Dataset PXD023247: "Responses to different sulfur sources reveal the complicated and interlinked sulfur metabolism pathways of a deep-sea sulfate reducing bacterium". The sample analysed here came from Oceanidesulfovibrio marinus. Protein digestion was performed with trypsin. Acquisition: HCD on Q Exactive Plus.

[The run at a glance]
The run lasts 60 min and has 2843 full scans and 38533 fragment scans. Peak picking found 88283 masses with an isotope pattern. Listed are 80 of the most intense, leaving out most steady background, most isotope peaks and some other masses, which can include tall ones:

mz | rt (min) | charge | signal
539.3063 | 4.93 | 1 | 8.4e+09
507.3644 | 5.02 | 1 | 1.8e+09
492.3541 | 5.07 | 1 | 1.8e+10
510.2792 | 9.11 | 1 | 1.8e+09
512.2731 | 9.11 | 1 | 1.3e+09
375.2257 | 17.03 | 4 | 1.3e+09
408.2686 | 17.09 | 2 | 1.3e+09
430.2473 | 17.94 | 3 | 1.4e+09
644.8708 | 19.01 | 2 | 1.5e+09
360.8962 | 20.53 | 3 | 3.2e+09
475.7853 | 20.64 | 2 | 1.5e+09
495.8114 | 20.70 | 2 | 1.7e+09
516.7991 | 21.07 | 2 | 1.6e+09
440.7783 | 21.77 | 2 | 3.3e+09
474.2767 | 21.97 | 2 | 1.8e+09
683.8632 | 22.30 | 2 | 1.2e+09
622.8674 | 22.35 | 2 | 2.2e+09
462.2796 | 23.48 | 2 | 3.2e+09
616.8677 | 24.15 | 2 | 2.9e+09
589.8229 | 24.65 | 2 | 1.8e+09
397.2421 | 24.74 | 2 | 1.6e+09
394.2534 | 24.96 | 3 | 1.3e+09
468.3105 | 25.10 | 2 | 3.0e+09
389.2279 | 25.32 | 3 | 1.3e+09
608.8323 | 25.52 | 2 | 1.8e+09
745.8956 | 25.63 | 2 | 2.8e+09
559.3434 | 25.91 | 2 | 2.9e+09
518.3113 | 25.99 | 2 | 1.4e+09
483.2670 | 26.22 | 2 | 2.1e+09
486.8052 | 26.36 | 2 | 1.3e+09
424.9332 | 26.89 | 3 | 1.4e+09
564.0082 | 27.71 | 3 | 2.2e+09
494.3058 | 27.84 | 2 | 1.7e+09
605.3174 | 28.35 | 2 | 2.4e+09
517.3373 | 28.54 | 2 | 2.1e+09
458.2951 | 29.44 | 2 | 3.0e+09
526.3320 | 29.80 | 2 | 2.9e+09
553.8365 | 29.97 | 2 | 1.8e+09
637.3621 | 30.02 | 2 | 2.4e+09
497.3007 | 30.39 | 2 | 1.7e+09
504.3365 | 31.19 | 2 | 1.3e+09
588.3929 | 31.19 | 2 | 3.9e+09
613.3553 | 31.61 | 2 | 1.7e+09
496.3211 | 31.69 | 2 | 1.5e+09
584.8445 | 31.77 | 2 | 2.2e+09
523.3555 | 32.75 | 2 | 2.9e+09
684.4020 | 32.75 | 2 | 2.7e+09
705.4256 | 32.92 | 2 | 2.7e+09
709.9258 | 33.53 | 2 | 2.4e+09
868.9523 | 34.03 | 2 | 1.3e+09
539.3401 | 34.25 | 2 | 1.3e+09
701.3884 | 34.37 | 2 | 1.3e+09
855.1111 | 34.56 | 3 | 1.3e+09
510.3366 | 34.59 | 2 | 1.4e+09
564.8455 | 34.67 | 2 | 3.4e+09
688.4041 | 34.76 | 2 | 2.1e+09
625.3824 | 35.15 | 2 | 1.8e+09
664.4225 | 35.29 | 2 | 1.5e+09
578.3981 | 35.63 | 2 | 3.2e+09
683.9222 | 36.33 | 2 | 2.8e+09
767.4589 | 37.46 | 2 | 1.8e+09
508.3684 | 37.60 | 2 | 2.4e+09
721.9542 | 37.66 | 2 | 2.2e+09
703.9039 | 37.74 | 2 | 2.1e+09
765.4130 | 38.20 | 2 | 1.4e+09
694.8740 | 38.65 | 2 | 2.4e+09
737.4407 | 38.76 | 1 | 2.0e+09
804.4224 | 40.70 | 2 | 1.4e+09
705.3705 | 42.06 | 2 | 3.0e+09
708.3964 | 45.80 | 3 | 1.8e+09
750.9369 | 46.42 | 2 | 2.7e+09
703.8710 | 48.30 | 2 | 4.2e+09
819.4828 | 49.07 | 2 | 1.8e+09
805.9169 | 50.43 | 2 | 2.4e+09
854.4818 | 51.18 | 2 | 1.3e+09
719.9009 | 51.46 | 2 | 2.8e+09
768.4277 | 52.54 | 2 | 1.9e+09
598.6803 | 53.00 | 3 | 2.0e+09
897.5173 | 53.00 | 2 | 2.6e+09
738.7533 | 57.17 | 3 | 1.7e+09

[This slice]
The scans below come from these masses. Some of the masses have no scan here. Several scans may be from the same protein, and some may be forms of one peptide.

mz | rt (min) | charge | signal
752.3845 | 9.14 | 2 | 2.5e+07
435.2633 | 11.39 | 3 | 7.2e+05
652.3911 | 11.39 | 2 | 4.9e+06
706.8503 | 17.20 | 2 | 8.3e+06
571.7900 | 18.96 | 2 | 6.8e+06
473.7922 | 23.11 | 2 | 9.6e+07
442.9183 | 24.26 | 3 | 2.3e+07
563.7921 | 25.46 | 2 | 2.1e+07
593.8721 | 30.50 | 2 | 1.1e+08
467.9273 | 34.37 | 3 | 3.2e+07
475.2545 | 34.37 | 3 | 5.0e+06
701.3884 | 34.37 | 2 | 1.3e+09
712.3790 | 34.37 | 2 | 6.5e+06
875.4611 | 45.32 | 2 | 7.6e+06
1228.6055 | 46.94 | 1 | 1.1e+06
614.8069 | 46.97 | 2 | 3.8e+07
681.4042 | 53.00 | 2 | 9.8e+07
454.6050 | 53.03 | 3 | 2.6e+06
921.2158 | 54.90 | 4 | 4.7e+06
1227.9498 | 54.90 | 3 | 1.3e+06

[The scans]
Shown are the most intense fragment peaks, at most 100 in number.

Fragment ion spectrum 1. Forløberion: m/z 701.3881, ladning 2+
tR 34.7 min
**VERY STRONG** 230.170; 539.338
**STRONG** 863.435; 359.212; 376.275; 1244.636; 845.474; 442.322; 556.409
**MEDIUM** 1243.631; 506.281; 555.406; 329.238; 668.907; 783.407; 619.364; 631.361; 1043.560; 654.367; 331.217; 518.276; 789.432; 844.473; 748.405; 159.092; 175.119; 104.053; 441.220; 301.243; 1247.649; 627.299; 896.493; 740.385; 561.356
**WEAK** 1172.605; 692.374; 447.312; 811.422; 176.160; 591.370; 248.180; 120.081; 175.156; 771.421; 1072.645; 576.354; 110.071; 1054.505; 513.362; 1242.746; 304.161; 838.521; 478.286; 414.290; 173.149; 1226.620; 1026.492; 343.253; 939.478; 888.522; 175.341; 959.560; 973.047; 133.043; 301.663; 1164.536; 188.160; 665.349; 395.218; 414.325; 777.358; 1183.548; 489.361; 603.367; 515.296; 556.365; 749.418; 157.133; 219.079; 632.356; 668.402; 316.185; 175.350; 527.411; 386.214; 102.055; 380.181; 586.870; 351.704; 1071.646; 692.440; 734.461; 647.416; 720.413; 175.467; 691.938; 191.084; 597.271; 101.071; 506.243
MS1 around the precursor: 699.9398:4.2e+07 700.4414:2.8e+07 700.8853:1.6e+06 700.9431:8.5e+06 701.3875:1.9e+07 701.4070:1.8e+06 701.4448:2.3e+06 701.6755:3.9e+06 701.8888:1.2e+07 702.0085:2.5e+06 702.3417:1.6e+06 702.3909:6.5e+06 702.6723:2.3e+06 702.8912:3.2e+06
Interpreted peaks: 376.275 -> y1 +K[+229.1629] | 539.338 -> y2 +Y | 654.367 -> y3 +D | 783.407 -> y4 +E | 896.493 -> y5 +I | 1043.560 -> y6 +F | 359.212 -> b1 +[+229.1629]-E | 506.281 -> b2 +F | 619.364 -> b3 +I | 748.405 -> b4 +E | 863.435 -> b5 +D | 1026.492 -> b6 +Y | 331.217 -> a1 | 478.286 -> a2 | 591.370 -> a3 | 720.413 -> a4 | 692.374 -> prec-H2O++ | 102.055 -> imm(E) | 120.081 -> imm(F) | 230.170 -> cleaved tag
What it could be: {"[+229.1629]-EFIEDYK[+229.1629]": 0.99}
Protein: ABC transporter substrate-binding protein (DQK91_13695, A0A6P1ZF97)
Likely also present: [+229.1629]-SNSLASMEDQALWHER (3+, m/z 701.68): 175.119 -> y1 | 304.161 -> y2 | 441.220 -> y3 | 518.276 -> b3 | 627.299 -> y4 | 631.361 -> b4 | 740.385 -> y5 | 789.432 -> b6 | 811.422 -> y6 | 939.478 -> y7 | 1054.505 -> y8 | 1164.536 -> b9 | 1183.548 -> y9

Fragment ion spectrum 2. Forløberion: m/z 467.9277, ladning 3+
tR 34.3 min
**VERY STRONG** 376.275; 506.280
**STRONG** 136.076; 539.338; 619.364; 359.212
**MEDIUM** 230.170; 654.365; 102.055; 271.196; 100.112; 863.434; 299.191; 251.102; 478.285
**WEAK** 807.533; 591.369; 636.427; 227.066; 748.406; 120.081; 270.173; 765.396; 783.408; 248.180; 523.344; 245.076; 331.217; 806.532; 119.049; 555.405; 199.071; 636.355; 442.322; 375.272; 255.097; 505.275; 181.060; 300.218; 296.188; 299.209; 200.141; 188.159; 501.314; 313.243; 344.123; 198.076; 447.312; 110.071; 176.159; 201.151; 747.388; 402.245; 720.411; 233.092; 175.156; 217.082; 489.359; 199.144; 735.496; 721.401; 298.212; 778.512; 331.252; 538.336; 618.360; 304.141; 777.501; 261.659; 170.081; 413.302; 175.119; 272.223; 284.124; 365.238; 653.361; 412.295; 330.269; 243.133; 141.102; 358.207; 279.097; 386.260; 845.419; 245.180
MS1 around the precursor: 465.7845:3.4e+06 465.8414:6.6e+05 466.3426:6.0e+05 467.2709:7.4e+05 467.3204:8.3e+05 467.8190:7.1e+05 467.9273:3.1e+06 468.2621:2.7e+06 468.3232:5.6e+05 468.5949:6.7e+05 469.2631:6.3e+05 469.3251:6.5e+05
The same neutral mass as scan 1, at another charge and at about the same time. Recurring here: scan 1's b2, b3, b4, b5, y1, y2, y3 and y4.
Interpreted peaks: 376.275 -> y1 +K[+229.1629] | 539.338 -> y2 +Y | 270.173 -> y2++ | 654.365 -> y3 +D | 783.408 -> y4 +E | 359.212 -> b1 +[+229.1629]-E | 506.280 -> b2 +F | 619.364 -> b3 +I | 748.406 -> b4 +E | 863.434 -> b5 +D | 261.659 -> y2-NH3++ | 636.355 -> y3-H2O | 765.396 -> y4-H2O | 845.419 -> b5-H2O | 331.217 -> a1 | 478.285 -> a2 | 591.369 -> a3 | 720.411 -> a4 | 217.082 -> internal ED-CO | 227.066 -> internal ED-H2O | 243.133 -> internal IE | 245.076 -> internal ED | 251.102 -> internal DY-CO | 279.097 -> internal DY | 102.055 -> imm(E) | 120.081 -> imm(F) | 136.076 -> imm(Y) | 230.170 -> cleaved tag
What it could be: {"[+229.1629]-EFIEDYK[+229.1629]": 0.99}
Protein: ABC transporter substrate-binding protein (DQK91_13695, A0A6P1ZF97)

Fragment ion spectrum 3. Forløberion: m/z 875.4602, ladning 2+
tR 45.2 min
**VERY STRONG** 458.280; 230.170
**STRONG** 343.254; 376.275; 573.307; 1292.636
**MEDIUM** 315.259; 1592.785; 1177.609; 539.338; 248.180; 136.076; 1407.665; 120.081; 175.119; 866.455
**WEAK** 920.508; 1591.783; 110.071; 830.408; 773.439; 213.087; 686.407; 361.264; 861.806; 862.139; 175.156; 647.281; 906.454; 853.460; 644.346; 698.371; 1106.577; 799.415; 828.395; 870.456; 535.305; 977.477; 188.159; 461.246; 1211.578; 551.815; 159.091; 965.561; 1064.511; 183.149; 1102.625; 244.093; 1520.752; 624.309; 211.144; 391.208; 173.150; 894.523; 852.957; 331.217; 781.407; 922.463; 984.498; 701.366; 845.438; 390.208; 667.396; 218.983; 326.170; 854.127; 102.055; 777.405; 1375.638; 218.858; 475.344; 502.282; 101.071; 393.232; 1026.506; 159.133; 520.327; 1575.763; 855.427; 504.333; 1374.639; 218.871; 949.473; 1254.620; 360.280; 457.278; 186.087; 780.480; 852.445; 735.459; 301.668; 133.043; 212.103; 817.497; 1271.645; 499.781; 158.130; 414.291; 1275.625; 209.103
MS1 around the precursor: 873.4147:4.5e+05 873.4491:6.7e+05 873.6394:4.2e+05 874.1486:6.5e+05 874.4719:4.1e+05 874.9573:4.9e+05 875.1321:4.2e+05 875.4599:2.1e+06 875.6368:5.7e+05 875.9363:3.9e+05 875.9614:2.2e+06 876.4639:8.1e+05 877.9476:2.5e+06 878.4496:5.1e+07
Interpreted peaks: 376.275 -> y1 +K[+229.1629] | 539.338 -> y2 +Y | 686.407 -> y3 +F | 773.439 -> y4 +S | 920.508 -> y5 +F | 1106.577 -> y7 +GE | 1177.609 -> y8 +A | 1292.636 -> y9 +D | 1407.665 -> y10 +N[+0.9840] | 343.254 -> b1 +[+229.1629]-I | 458.280 -> b2 +N[+0.9840] | 573.307 -> b3 +D | 644.346 -> b4 +A | 701.366 -> b5 +G | 830.408 -> b6 +E | 977.477 -> b7 +F | 1064.511 -> b8 +S | 1211.578 -> b9 +F | 1374.639 -> b10 +Y | 315.259 -> a1 | 866.455 -> prec-H2O++ | 244.093 -> internal DAG | 102.055 -> imm(E) | 120.081 -> imm(F) | 136.076 -> imm(Y) | 230.170 -> cleaved tag | 1375.638 -> b10 iso1
What it could be: {"[+229.1629]-IN[+0.9840]DAGEFSFYK[+229.1629]": 0.99}
Protein: ABC transporter substrate-binding protein (DQK91_13695, A0A6P1ZF97)

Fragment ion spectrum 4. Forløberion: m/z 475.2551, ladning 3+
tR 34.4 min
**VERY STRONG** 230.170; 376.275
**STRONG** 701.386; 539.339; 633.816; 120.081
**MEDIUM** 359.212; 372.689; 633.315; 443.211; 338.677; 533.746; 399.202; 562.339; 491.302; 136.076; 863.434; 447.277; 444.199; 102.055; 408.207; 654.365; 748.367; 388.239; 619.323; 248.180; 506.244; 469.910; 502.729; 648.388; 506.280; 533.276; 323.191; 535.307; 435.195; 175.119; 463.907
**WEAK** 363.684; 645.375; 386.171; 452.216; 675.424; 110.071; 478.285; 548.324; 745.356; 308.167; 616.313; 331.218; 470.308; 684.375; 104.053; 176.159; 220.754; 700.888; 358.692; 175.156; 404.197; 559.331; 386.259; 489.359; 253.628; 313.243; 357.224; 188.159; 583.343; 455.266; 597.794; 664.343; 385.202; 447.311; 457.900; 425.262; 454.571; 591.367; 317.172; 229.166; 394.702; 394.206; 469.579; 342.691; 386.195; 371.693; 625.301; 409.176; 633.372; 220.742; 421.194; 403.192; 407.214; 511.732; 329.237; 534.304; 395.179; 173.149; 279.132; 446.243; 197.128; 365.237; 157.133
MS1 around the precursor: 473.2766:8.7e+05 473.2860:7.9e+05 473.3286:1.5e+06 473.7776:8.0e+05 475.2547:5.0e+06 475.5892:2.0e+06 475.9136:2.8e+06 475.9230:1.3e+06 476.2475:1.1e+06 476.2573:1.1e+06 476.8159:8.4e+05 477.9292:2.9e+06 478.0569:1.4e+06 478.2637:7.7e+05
Relative to scan 1, the neutral mass is about 21.98 Da heavier. Recurring here: that scan's b1, b2, y1 and y2.
Interpreted peaks: 376.275 -> y1 +K[+229.1629] | 539.339 -> y2 +Y | 338.677 -> y3++ +D[+21.9819] | 533.276 -> y6++ +FIE | 359.212 -> b1 +[+229.1629]-E | 506.280 -> b2 +F | 331.218 -> a1 | 478.285 -> a2 | 591.367 -> a3 | 469.579 -> prec-NH3+++ | 102.055 -> imm(E) | 120.081 -> imm(F) | 136.076 -> imm(Y) | 230.170 -> cleaved tag
What it could be: {"[+229.1629]-EFIEDYK[+229.1629] plus a sodium ion in place of a proton (+21.982 Da), site not determined": 0.90}
Protein: ABC transporter substrate-binding protein (DQK91_13695, A0A6P1ZF97)

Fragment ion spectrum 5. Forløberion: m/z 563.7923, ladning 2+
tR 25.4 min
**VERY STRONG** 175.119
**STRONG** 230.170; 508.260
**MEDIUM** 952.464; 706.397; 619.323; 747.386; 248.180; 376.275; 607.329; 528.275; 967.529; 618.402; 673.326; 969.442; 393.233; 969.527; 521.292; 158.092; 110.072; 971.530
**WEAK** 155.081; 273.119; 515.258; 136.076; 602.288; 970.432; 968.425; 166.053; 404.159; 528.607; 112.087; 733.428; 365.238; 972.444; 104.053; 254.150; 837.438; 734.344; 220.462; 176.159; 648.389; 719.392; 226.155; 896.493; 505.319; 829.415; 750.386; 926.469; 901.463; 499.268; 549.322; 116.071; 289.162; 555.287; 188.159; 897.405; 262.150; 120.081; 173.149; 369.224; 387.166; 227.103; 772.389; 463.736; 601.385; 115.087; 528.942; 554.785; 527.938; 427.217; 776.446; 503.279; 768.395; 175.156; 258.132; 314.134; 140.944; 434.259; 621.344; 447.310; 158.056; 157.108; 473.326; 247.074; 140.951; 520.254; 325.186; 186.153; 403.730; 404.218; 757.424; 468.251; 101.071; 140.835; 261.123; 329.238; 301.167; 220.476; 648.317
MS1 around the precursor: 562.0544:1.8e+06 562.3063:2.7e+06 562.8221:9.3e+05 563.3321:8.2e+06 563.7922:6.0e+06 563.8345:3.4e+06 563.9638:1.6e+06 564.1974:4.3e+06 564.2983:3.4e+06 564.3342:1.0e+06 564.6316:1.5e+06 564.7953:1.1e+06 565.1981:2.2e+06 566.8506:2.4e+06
Interpreted peaks: 175.119 -> y1 +R | 520.254 -> y4 +VMD | 619.323 -> y5 +V | 734.344 -> y6 +D | 393.233 -> b1 +[+229.1629]-Y | 508.260 -> b2 +D | 607.329 -> b3 +V | 706.397 -> b4 +V | 837.438 -> b5 +M | 952.464 -> b6 +D | 157.108 -> y1-H2O | 158.092 -> y1-NH3 | 273.119 -> y2-NH3 | 404.159 -> y3-NH3 | 365.238 -> a1 | 554.785 -> prec-H2O++ | 104.053 -> imm(M) | 112.087 -> imm(R-NH3) | 136.076 -> imm(Y) | 230.170 -> cleaved tag
What it could be: {"[+229.1629]-YDVVMDR": 0.99}
Protein: ABC-type transport auxiliary lipoprotein component domain-containing protein (E8L03_00660, A0ABX6NA98)

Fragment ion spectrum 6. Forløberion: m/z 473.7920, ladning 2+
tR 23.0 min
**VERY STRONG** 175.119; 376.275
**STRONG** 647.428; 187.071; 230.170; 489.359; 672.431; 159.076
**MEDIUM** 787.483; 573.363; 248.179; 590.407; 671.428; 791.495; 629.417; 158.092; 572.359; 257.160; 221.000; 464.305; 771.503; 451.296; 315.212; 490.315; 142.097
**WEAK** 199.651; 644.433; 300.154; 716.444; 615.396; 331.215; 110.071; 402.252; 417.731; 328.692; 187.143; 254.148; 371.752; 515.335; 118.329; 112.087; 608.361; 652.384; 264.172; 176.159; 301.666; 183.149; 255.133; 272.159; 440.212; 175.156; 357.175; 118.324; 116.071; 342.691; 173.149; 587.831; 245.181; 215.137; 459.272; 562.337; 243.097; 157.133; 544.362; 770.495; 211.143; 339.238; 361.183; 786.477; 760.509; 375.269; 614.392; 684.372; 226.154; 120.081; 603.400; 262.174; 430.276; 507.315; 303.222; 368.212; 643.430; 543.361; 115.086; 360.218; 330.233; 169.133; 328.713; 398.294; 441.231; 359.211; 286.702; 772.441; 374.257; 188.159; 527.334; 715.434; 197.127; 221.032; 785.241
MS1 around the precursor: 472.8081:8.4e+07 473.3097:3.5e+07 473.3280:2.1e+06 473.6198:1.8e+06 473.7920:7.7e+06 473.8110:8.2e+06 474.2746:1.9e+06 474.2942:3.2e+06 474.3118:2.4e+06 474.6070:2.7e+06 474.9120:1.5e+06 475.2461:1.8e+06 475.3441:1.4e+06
Interpreted peaks: 376.275 -> y1 +K[+229.1629] | 489.359 -> y2 +I | 590.407 -> y3 +T | 647.428 -> y4 +G | 760.509 -> y5 +L | 187.071 -> b2 +DA | 300.154 -> b3 +L | 357.175 -> b4 +G | 629.417 -> y4-H2O | 315.212 -> y4-H2O++ | 371.752 -> y5-H2O++ | 440.212 -> b5-H2O | 159.076 -> a2 | 272.159 -> a3 | 230.170 -> cleaved tag
What it could be: {"DALGTIK[+229.1629]": 0.98}
Protein: ABC transporter substrate-binding protein (DQK91_13695, A0A6P1ZF97)

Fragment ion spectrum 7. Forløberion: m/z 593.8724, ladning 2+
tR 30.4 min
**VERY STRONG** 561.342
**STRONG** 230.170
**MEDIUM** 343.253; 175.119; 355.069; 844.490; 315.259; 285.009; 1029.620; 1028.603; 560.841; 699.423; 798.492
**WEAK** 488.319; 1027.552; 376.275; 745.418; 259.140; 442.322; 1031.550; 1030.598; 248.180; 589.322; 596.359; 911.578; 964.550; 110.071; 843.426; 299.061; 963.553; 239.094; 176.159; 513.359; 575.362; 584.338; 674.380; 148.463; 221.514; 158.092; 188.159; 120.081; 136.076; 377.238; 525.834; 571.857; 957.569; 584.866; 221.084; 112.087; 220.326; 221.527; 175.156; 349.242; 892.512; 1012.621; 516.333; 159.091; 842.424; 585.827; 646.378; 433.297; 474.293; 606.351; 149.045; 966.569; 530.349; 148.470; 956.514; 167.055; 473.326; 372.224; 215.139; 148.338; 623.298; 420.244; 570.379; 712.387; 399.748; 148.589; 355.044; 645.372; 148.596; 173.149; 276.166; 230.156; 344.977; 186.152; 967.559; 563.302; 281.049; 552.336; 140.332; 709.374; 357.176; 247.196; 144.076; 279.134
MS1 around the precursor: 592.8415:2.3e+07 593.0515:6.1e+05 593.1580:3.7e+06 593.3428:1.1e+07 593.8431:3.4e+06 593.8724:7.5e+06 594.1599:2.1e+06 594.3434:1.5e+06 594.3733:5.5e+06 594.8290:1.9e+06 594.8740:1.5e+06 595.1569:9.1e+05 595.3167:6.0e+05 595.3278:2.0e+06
Interpreted peaks: 175.119 -> y1 +R | 276.166 -> y2 +T | 488.319 -> y4 +VI | 674.380 -> y6 +GE | 745.418 -> y7 +A | 844.490 -> y8 +V | 343.253 -> b1 +[+229.1629]-I | 442.322 -> b2 +V | 513.359 -> b3 +A | 570.379 -> b4 +G | 699.423 -> b5 +E | 798.492 -> b6 +V | 911.578 -> b7 +I | 1012.621 -> b8 +T | 158.092 -> y1-NH3 | 259.140 -> y2-NH3 | 372.224 -> y3-NH3 | 315.259 -> a1 | 584.866 -> prec-H2O++ | 357.176 -> internal VAGE | 112.087 -> imm(R-NH3) | 230.170 -> cleaved tag
What it could be: {"[+229.1629]-IVAGEVITR": 0.99}
Protein: Molybdopterin molybdenumtransferase (E8L03_11875, A0ABX6NIR8)

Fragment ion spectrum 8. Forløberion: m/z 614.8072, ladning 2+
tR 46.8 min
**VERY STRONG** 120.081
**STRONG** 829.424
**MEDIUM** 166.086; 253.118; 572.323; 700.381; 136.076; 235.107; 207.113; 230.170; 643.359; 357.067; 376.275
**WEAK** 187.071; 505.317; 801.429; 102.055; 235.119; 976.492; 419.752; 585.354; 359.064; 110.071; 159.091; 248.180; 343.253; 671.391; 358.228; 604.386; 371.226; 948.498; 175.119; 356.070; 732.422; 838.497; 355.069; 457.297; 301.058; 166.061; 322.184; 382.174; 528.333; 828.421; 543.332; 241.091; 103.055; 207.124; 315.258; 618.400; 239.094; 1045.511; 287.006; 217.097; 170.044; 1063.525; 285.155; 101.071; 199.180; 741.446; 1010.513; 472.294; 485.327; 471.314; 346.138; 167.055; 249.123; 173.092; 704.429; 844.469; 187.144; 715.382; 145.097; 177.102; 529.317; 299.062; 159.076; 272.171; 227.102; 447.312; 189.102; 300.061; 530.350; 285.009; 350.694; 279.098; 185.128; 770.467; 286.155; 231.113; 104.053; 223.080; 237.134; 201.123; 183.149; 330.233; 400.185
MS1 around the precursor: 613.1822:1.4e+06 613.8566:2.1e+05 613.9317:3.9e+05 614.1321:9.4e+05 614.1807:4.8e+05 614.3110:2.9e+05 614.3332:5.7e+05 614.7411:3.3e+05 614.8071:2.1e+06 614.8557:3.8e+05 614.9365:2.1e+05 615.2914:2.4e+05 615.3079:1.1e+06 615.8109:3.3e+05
Interpreted peaks: 166.086 -> y1 +F | 253.118 -> y2 +S | 400.185 -> y3 +F | 343.253 -> b1 +[+229.1629]-I | 457.297 -> b2 +N | 572.323 -> b3 +D | 643.359 -> b4 +A | 700.381 -> b5 +G | 829.424 -> b6 +E | 976.492 -> b7 +F | 1063.525 -> b8 +S | 235.107 -> y2-H2O | 382.174 -> y3-H2O | 1045.511 -> b8-H2O | 315.258 -> a1 | 801.429 -> a6 | 948.498 -> a7 | 159.076 -> internal DA-CO | 187.071 -> internal DA | 102.055 -> imm(E) | 120.081 -> imm(F) | 230.170 -> cleaved tag
What it could be: {"[+229.1629]-INDAGEFSF": 0.99}
Protein: ABC transporter substrate-binding protein (DQK91_13695, A0A6P1ZF97)

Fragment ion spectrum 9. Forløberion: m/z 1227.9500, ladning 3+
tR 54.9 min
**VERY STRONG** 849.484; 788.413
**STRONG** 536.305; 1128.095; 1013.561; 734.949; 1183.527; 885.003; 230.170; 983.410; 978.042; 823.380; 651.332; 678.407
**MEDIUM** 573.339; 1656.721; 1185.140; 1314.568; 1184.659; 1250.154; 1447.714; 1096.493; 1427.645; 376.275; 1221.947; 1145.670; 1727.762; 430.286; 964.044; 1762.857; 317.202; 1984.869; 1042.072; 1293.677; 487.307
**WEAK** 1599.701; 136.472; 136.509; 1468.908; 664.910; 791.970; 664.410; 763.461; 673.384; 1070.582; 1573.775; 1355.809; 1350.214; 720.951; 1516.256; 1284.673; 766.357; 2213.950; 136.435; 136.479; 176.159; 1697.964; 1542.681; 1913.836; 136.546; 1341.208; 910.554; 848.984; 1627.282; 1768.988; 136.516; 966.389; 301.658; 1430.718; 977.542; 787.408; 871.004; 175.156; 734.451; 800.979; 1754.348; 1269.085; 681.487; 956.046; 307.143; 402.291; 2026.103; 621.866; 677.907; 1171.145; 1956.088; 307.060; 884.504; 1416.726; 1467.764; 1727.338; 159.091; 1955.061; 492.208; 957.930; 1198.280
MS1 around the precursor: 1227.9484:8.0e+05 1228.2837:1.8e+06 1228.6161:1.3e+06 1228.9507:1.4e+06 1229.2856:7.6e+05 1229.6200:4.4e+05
Interpreted peaks: 376.275 -> y1 +K[+229.1629] | 536.305 -> y2 +C[+57.0215] | 651.332 -> y3 +D | 766.357 -> y4 +D | 823.380 -> y5 +G | 983.410 -> y6 +C[+57.0215] | 492.208 -> y6++ | 1096.493 -> y7 +L | 1183.527 -> y8 +S | 1314.568 -> y9 +M | 1427.645 -> y10 +L | 1542.681 -> y11 +D | 1599.701 -> y12 +G | 1656.721 -> y13 +G | 1727.762 -> y14 +A | 1913.836 -> y15 +W | 1984.869 -> y16 +A | 2213.950 -> y19 +GGD | 1269.085 -> y22++ +PII | 1447.714 -> y23++ +K[+229.1629] | 317.202 -> b1 +[+229.1629]-S | 430.286 -> b2 +L | 487.307 -> b3 +G | 673.384 -> b4 +W | 788.413 -> b5 +D | 1145.670 -> b6 +K[+229.1629] | 573.339 -> b6++ | 621.866 -> b7++ +P | 1355.809 -> b8 +I | 678.407 -> b8++ | 734.949 -> b9++ +I | 763.461 -> b10++ +G | 791.970 -> b11++ +G | 1697.964 -> b12 +D | 849.484 -> b12++ | 1768.988 -> b13 +A | 885.003 -> b13++ | 1955.061 -> b14 +W | 978.042 -> b14++ | 2026.103 -> b15 +A | 1013.561 -> b15++ | 1042.072 -> b16++ +G | 1070.582 -> b17++ +G | 1128.095 -> b18++ +D | 1250.154 -> b20++ +LM | 1293.677 -> b21++ +S | 1350.214 -> b22++ +L | 1516.256 -> b25++ +C[+57.0215]GD | 1573.775 -> b26++ +D | 966.389 -> y6-NH3 | 1284.673 -> b21-H2O++ | 1341.208 -> b22-H2O++ | 402.291 -> a2 | 1221.947 -> prec-H2O+++ | 681.487 -> internal K[+229.1629]PII | 159.091 -> imm(W) | 230.170 -> cleaved tag
What it could be: {"[+229.1629]-SLGWDK[+229.1629]PIIGGDAWAGGDLMSLC[+57.0215]GDDC[+57.0215]K[+229.1629]": 0.99}
Protein: ABC transporter substrate-binding protein (DQK91_13695, A0A6P1ZF97)

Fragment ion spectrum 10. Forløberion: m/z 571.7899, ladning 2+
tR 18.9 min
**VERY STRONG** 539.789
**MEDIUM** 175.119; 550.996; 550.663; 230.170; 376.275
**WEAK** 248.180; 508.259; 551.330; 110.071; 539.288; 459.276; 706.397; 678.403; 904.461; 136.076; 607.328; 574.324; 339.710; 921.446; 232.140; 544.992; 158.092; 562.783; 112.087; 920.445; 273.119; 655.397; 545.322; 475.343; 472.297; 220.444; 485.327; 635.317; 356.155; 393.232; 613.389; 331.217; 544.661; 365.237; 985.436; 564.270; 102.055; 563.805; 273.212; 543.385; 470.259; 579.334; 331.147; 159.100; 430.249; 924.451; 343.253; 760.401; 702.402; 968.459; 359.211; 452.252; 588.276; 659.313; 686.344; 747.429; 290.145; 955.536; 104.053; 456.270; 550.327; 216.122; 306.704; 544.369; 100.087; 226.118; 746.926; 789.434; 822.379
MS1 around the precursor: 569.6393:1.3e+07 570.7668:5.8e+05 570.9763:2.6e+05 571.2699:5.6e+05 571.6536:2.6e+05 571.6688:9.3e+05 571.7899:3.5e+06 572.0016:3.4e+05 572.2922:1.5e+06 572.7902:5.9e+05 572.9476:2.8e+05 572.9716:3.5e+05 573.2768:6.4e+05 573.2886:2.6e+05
Compared with scan 5, the neutral mass is about 16.00 Da heavier. Shared peaks include scan 5's b1, b2, b3, b4 and y1. Moved by the same mass: scan 5's b6 to 968.459, y5 to 635.317.
Interpreted peaks: 175.119 -> y1 +R | 290.145 -> y2 +D | 635.317 -> y5 +VVM[+15.9949] | 393.232 -> b1 +[+229.1629]-Y | 508.259 -> b2 +D | 607.328 -> b3 +V | 706.397 -> b4 +V | 968.459 -> b6 +M[+15.9949]D | 158.092 -> y1-NH3 | 273.119 -> y2-NH3 | 686.344 -> y6-CH4SO | 789.434 -> b5-CH4SO | 904.461 -> b6-CH4SO | 365.237 -> a1 | 579.334 -> a3 | 678.403 -> a4 | 539.789 -> prec-CH4SO++ | 562.783 -> prec-H2O++ | 104.053 -> imm(M) | 112.087 -> imm(R-NH3) | 136.076 -> imm(Y) | 230.170 -> cleaved tag
What it could be: {"[+229.1629]-YDVVM[+15.9949]DR": 0.99}
Protein: ABC-type transport auxiliary lipoprotein component domain-containing protein (E8L03_00660, A0ABX6NA98)

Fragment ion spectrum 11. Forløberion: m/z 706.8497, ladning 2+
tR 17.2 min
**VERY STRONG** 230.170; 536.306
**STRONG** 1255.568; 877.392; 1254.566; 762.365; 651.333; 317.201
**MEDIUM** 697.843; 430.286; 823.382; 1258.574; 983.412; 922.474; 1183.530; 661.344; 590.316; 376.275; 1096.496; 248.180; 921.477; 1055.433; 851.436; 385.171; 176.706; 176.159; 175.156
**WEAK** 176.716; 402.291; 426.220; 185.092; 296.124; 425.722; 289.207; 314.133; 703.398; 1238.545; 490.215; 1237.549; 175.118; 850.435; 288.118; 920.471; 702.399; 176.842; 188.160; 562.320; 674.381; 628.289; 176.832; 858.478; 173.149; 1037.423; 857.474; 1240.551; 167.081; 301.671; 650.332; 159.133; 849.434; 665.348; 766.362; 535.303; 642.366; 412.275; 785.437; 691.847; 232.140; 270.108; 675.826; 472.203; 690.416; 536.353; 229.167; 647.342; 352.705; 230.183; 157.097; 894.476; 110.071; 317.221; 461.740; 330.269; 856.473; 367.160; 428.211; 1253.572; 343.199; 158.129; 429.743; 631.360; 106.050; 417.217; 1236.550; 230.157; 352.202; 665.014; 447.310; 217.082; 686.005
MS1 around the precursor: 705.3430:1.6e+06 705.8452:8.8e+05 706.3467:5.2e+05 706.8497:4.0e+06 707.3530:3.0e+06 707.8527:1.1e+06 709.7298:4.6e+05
Compared with scan 9, this peptide measures about 2269.14 Da lighter. Recurring here: that scan's b2, y1, y2, y3, y4, y5, y6 and y7.
Interpreted peaks: 376.275 -> y1 +K[+229.1629] | 536.306 -> y2 +C[+57.0215] | 651.333 -> y3 +D | 766.362 -> y4 +D | 823.382 -> y5 +G | 983.412 -> y6 +C[+57.0215] | 1096.496 -> y7 +L | 317.201 -> b1 +[+229.1629]-S | 430.286 -> b2 +L | 590.316 -> b3 +C[+57.0215] | 647.342 -> b4 +G | 762.365 -> b5 +D | 877.392 -> b6 +D | 1037.423 -> b7 +C[+57.0215] | 412.275 -> b2-H2O | 289.207 -> a1 | 402.291 -> a2 | 562.320 -> a3 | 697.843 -> prec-H2O++ | 230.170 -> cleaved tag
What it could be: {"[+229.1629]-SLC[+57.0215]GDDC[+57.0215]K[+229.1629]": 0.99}
Protein: ABC transporter substrate-binding protein (DQK91_13695, A0A6P1ZF97)

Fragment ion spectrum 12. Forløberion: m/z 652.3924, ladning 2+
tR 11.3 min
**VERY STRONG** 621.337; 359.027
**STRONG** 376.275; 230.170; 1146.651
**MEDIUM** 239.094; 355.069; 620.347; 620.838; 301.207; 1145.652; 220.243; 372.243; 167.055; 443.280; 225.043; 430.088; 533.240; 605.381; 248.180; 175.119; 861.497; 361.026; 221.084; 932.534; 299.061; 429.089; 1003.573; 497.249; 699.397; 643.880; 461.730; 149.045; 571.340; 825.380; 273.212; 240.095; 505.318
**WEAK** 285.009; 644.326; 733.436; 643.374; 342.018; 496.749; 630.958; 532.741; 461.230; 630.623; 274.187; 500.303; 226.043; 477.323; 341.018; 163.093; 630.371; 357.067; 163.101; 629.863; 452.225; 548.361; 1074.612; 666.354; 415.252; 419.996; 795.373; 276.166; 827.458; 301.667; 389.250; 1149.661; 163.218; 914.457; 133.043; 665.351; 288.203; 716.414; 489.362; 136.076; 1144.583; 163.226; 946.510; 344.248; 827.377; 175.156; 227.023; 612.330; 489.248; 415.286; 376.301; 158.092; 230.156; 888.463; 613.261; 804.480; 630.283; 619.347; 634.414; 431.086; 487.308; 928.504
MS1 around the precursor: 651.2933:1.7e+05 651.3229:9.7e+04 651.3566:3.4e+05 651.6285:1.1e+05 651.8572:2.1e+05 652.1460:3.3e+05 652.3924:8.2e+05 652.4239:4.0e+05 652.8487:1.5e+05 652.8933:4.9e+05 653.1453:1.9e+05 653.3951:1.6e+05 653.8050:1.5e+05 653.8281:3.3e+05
Interpreted peaks: 376.275 -> y1 +K[+229.1629] | 477.323 -> y2 +T | 548.361 -> y3 +A | 605.381 -> y4 +G | 733.436 -> y5 +Q | 804.480 -> y6 +A | 861.497 -> y7 +G | 932.534 -> y8 +A | 1003.573 -> y9 +A | 301.207 -> b1 +[+229.1629]-A | 372.243 -> b2 +A | 443.280 -> b3 +A | 500.303 -> b4 +G | 571.340 -> b5 +A | 699.397 -> b6 +Q | 827.458 -> b8 +GA | 928.504 -> b9 +T | 716.414 -> y5-NH3 | 273.212 -> a1 | 344.248 -> a2 | 415.286 -> a3 | 643.880 -> prec-NH3++ | 230.170 -> cleaved tag
What it could be: {"[+229.1629]-AAAGAQGATK[+229.1629]": 0.99}
Protein: ABC transporter substrate-binding protein (DQK91_13695, A0A6P1ZF97)

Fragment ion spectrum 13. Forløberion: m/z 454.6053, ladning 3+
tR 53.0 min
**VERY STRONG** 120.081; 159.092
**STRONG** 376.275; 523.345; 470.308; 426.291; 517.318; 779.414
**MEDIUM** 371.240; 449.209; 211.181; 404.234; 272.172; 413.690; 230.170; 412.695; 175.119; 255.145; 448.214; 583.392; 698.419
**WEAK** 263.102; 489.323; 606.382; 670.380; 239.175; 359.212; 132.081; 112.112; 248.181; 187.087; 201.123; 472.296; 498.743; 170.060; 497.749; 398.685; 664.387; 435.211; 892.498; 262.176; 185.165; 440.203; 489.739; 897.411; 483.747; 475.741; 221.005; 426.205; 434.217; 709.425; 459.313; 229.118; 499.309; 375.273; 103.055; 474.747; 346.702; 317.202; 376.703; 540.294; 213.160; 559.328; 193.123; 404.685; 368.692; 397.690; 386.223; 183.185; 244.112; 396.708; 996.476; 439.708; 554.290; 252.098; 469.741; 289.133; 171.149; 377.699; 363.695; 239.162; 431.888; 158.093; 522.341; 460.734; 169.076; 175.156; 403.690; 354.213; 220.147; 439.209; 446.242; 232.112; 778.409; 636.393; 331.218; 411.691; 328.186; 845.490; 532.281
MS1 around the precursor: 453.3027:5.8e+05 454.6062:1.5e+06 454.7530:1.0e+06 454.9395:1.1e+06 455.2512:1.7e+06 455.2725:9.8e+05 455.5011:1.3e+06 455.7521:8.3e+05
Interpreted peaks: 175.119 -> y1 +R | 272.172 -> y2 +P | 371.240 -> y3 +V | 470.308 -> y4 +V | 583.392 -> y5 +L | 698.419 -> y6 +D | 845.490 -> y7 +F | 317.202 -> b1 +[+229.1629]-S | 404.234 -> b2 +S | 517.318 -> b3 +I | 664.387 -> b4 +F | 779.414 -> b5 +D | 892.498 -> b6 +L | 158.093 -> y1-NH3 | 255.145 -> y2-NH3 | 354.213 -> y3-NH3 | 386.223 -> b2-H2O | 499.309 -> b3-H2O | 489.323 -> a3 | 636.393 -> a4 | 328.186 -> internal DLV | 120.081 -> imm(F) | 230.170 -> cleaved tag
What it could be: {"[+229.1629]-SSIFDLVVPR": 0.99}
Protein: Molybdopterin molybdenumtransferase (E8L03_11875, A0ABX6NIR8)

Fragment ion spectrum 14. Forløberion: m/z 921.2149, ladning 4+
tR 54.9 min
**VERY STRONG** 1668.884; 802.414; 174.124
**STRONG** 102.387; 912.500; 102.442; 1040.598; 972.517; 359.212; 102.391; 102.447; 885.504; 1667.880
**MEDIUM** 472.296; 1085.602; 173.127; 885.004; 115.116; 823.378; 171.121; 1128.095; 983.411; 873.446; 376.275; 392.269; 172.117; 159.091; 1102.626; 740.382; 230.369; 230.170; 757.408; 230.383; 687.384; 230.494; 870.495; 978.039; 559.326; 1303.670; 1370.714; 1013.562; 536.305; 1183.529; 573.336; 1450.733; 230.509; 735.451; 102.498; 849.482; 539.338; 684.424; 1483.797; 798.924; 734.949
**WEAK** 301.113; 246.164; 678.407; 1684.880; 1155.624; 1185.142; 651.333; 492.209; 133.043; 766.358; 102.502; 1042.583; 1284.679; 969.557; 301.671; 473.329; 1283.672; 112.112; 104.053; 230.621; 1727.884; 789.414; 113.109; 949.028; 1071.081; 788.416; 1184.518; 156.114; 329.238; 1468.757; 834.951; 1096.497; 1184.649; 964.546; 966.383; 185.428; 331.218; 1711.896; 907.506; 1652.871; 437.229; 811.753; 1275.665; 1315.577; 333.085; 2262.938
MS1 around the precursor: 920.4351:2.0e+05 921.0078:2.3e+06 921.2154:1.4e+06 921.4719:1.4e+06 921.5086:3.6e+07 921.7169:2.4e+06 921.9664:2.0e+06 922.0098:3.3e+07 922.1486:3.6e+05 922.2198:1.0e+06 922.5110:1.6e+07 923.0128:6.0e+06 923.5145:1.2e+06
Same neutral mass as scan 9, in a different charge state and at about the same time. Recurring here: scan 9's y2, y3, y4, y5, y6, y6++, y7 and y8.
Interpreted peaks: 376.275 -> y1 +K[+229.1629] | 536.305 -> y2 +C[+57.0215] | 651.333 -> y3 +D | 766.358 -> y4 +D | 823.378 -> y5 +G | 983.411 -> y6 +C[+57.0215] | 492.209 -> y6++ | 1096.497 -> y7 +L | 1183.529 -> y8 +S | 788.416 -> b5 | 573.336 -> b6++ +K[+229.1629] | 678.407 -> b8++ +PI | 734.949 -> b9++ +I | 849.482 -> b12++ +GGD | 885.004 -> b13++ +A | 978.039 -> b14++ +W | 1013.562 -> b15++ +A | 1128.095 -> b18++ +GGD | 1184.649 -> b19++ +L | 966.383 -> y6-NH3 | 1284.679 -> b21-H2O++ | 104.053 -> imm(M) | 133.043 -> imm(C(cam)) | 159.091 -> imm(W) | 230.170 -> cleaved tag | 735.451 -> b9++ iso1 | 885.504 -> b13++ iso1 | 1185.142 -> b19++ iso1
What it could be: {"[+229.1629]-SLGWDK[+229.1629]PIIGGDAWAGGDLMSLC[+57.0215]GDDC[+57.0215]K[+229.1629]": 0.99}
Protein: ABC transporter substrate-binding protein (DQK91_13695, A0A6P1ZF97)

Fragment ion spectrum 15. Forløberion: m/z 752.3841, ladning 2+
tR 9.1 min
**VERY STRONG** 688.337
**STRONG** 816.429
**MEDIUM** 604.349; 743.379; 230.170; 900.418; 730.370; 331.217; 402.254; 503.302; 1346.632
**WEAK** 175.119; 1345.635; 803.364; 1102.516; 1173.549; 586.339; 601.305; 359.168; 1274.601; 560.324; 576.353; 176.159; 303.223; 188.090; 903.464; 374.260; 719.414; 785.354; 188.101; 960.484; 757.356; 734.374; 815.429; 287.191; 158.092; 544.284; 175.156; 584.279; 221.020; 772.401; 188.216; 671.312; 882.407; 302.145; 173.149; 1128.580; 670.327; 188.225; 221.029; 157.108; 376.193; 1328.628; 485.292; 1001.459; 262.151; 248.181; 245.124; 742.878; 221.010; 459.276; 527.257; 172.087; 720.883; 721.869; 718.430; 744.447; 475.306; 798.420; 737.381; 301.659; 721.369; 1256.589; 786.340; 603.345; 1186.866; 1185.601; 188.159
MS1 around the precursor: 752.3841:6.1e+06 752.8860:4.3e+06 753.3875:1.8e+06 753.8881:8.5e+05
Interpreted peaks: -
What it could be: not identified

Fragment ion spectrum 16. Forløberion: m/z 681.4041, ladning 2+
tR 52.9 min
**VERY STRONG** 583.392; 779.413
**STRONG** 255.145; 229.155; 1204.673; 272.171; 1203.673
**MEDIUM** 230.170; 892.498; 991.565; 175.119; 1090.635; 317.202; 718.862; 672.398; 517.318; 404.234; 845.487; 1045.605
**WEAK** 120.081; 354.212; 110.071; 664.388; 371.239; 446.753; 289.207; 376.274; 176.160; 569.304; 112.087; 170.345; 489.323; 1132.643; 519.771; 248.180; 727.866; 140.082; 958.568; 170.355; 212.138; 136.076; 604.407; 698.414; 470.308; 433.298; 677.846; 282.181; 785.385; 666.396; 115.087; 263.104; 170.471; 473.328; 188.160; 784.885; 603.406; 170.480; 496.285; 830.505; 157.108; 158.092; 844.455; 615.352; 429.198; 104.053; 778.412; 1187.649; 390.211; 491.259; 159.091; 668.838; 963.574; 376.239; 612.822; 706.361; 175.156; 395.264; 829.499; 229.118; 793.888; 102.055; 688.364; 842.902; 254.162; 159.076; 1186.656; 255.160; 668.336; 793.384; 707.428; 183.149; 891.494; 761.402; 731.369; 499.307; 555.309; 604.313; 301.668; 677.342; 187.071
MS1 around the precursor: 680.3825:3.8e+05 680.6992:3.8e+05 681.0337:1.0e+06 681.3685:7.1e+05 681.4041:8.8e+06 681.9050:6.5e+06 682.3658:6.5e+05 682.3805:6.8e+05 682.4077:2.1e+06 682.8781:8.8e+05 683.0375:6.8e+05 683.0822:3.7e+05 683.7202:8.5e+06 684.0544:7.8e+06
The same neutral mass as scan 13, at another charge and at about the same time. Shared peaks include scan 13's b6, y1, y2, y3, y4, y5, y6 and y7.
Interpreted peaks: 175.119 -> y1 +R | 272.171 -> y2 +P | 371.239 -> y3 +V | 470.308 -> y4 +V | 583.392 -> y5 +L | 698.414 -> y6 +D | 845.487 -> y7 +F | 958.568 -> y8 +I | 1045.605 -> y9 +S | 317.202 -> b1 +[+229.1629]-S | 404.234 -> b2 +S | 517.318 -> b3 +I | 664.388 -> b4 +F | 779.413 -> b5 +D | 892.498 -> b6 +L | 991.565 -> b7 +V | 1090.635 -> b8 +V | 157.108 -> y1-H2O | 158.092 -> y1-NH3 | 254.162 -> y2-H2O | 255.145 -> y2-NH3 | 354.212 -> y3-NH3 | 499.307 -> b3-H2O | 761.402 -> b5-H2O | 289.207 -> a1 | 376.239 -> a2 | 489.323 -> a3 | 963.574 -> a7 | 672.398 -> prec-H2O++ | 229.118 -> internal DL | 263.104 -> internal FD | 112.087 -> imm(R-NH3) | 120.081 -> imm(F) | 230.170 -> cleaved tag
What it could be: {"[+229.1629]-SSIFDLVVPR": 0.99}
Protein: Molybdopterin molybdenumtransferase (E8L03_11875, A0ABX6NIR8)

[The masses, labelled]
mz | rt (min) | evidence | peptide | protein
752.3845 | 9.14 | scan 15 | not assigned | -
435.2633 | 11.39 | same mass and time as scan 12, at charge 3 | [+229.1629]-AAAGAQGATK[+229.1629] | ABC transporter substrate-binding protein (A0A6P1ZF97)
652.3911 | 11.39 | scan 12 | [+229.1629]-AAAGAQGATK[+229.1629] | ABC transporter substrate-binding protein (A0A6P1ZF97)
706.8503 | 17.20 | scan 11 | [+229.1629]-SLC[+57.0215]GDDC[+57.0215]K[+229.1629] | ABC transporter substrate-binding protein (A0A6P1ZF97)
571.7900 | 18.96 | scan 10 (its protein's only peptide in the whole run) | [+229.1629]-YDVVM[+15.9949]DR | ABC-type transport auxiliary lipoprotein component domain-containing protein (A0ABX6NA98) (rests on one peptide)
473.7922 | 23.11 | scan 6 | DALGTIK[+229.1629] | ABC transporter substrate-binding protein (A0A6P1ZF97)
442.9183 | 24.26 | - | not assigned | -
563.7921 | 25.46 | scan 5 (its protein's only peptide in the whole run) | [+229.1629]-YDVVMDR | ABC-type transport auxiliary lipoprotein component domain-containing protein (A0ABX6NA98) (rests on one peptide)
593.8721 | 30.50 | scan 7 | [+229.1629]-IVAGEVITR | Molybdopterin molybdenumtransferase (A0ABX6NIR8)
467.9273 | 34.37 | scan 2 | [+229.1629]-EFIEDYK[+229.1629] | ABC transporter substrate-binding protein (A0A6P1ZF97)
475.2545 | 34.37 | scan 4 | [+229.1629]-EFIEDYK[+229.1629], carrying a sodium ion in place of a proton (+21.982 Da) at an undetermined site | ABC transporter substrate-binding protein (A0A6P1ZF97)
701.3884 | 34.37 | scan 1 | [+229.1629]-EFIEDYK[+229.1629] | ABC transporter substrate-binding protein (A0A6P1ZF97)
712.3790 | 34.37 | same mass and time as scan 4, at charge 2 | [+229.1629]-EFIEDYK[+229.1629] with a sodium ion in place of a proton (+21.982 Da) (unlocalised) | ABC transporter substrate-binding protein (A0A6P1ZF97)
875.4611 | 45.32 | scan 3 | [+229.1629]-IN[+0.9840]DAGEFSFYK[+229.1629] | ABC transporter substrate-binding protein (A0A6P1ZF97)
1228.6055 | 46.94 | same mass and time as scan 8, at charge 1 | [+229.1629]-INDAGEFSF | ABC transporter substrate-binding protein (A0A6P1ZF97)
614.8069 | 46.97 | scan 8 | [+229.1629]-INDAGEFSF | ABC transporter substrate-binding protein (A0A6P1ZF97)
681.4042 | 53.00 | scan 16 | [+229.1629]-SSIFDLVVPR | Molybdopterin molybdenumtransferase (A0ABX6NIR8)
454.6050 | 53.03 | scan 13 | [+229.1629]-SSIFDLVVPR | Molybdopterin molybdenumtransferase (A0ABX6NIR8)
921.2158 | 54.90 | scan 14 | [+229.1629]-SLGWDK[+229.1629]PIIGGDAWAGGDLMSLC[+57.0215]GDDC[+57.0215]K[+229.1629] | ABC transporter substrate-binding protein (A0A6P1ZF97)
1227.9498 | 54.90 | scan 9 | [+229.1629]-SLGWDK[+229.1629]PIIGGDAWAGGDLMSLC[+57.0215]GDDC[+57.0215]K[+229.1629] | ABC transporter substrate-binding protein (A0A6P1ZF97)

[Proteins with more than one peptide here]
- Scans 1, 2, 3, 4, 6, 8, 9, 11, 12 and 14: 7 peptides of ABC transporter substrate-binding protein (DQK91_13695, A0A6P1ZF97). These scans cover residues 243-270, 279-295, 339-345 and 371-381 of its 385 residues.
- Scans 7, 13 and 16: 2 peptides of Molybdopterin molybdenumtransferase (E8L03_11875, A0ABX6NIR8). These scans cover residues 294-312 of its 341 residues.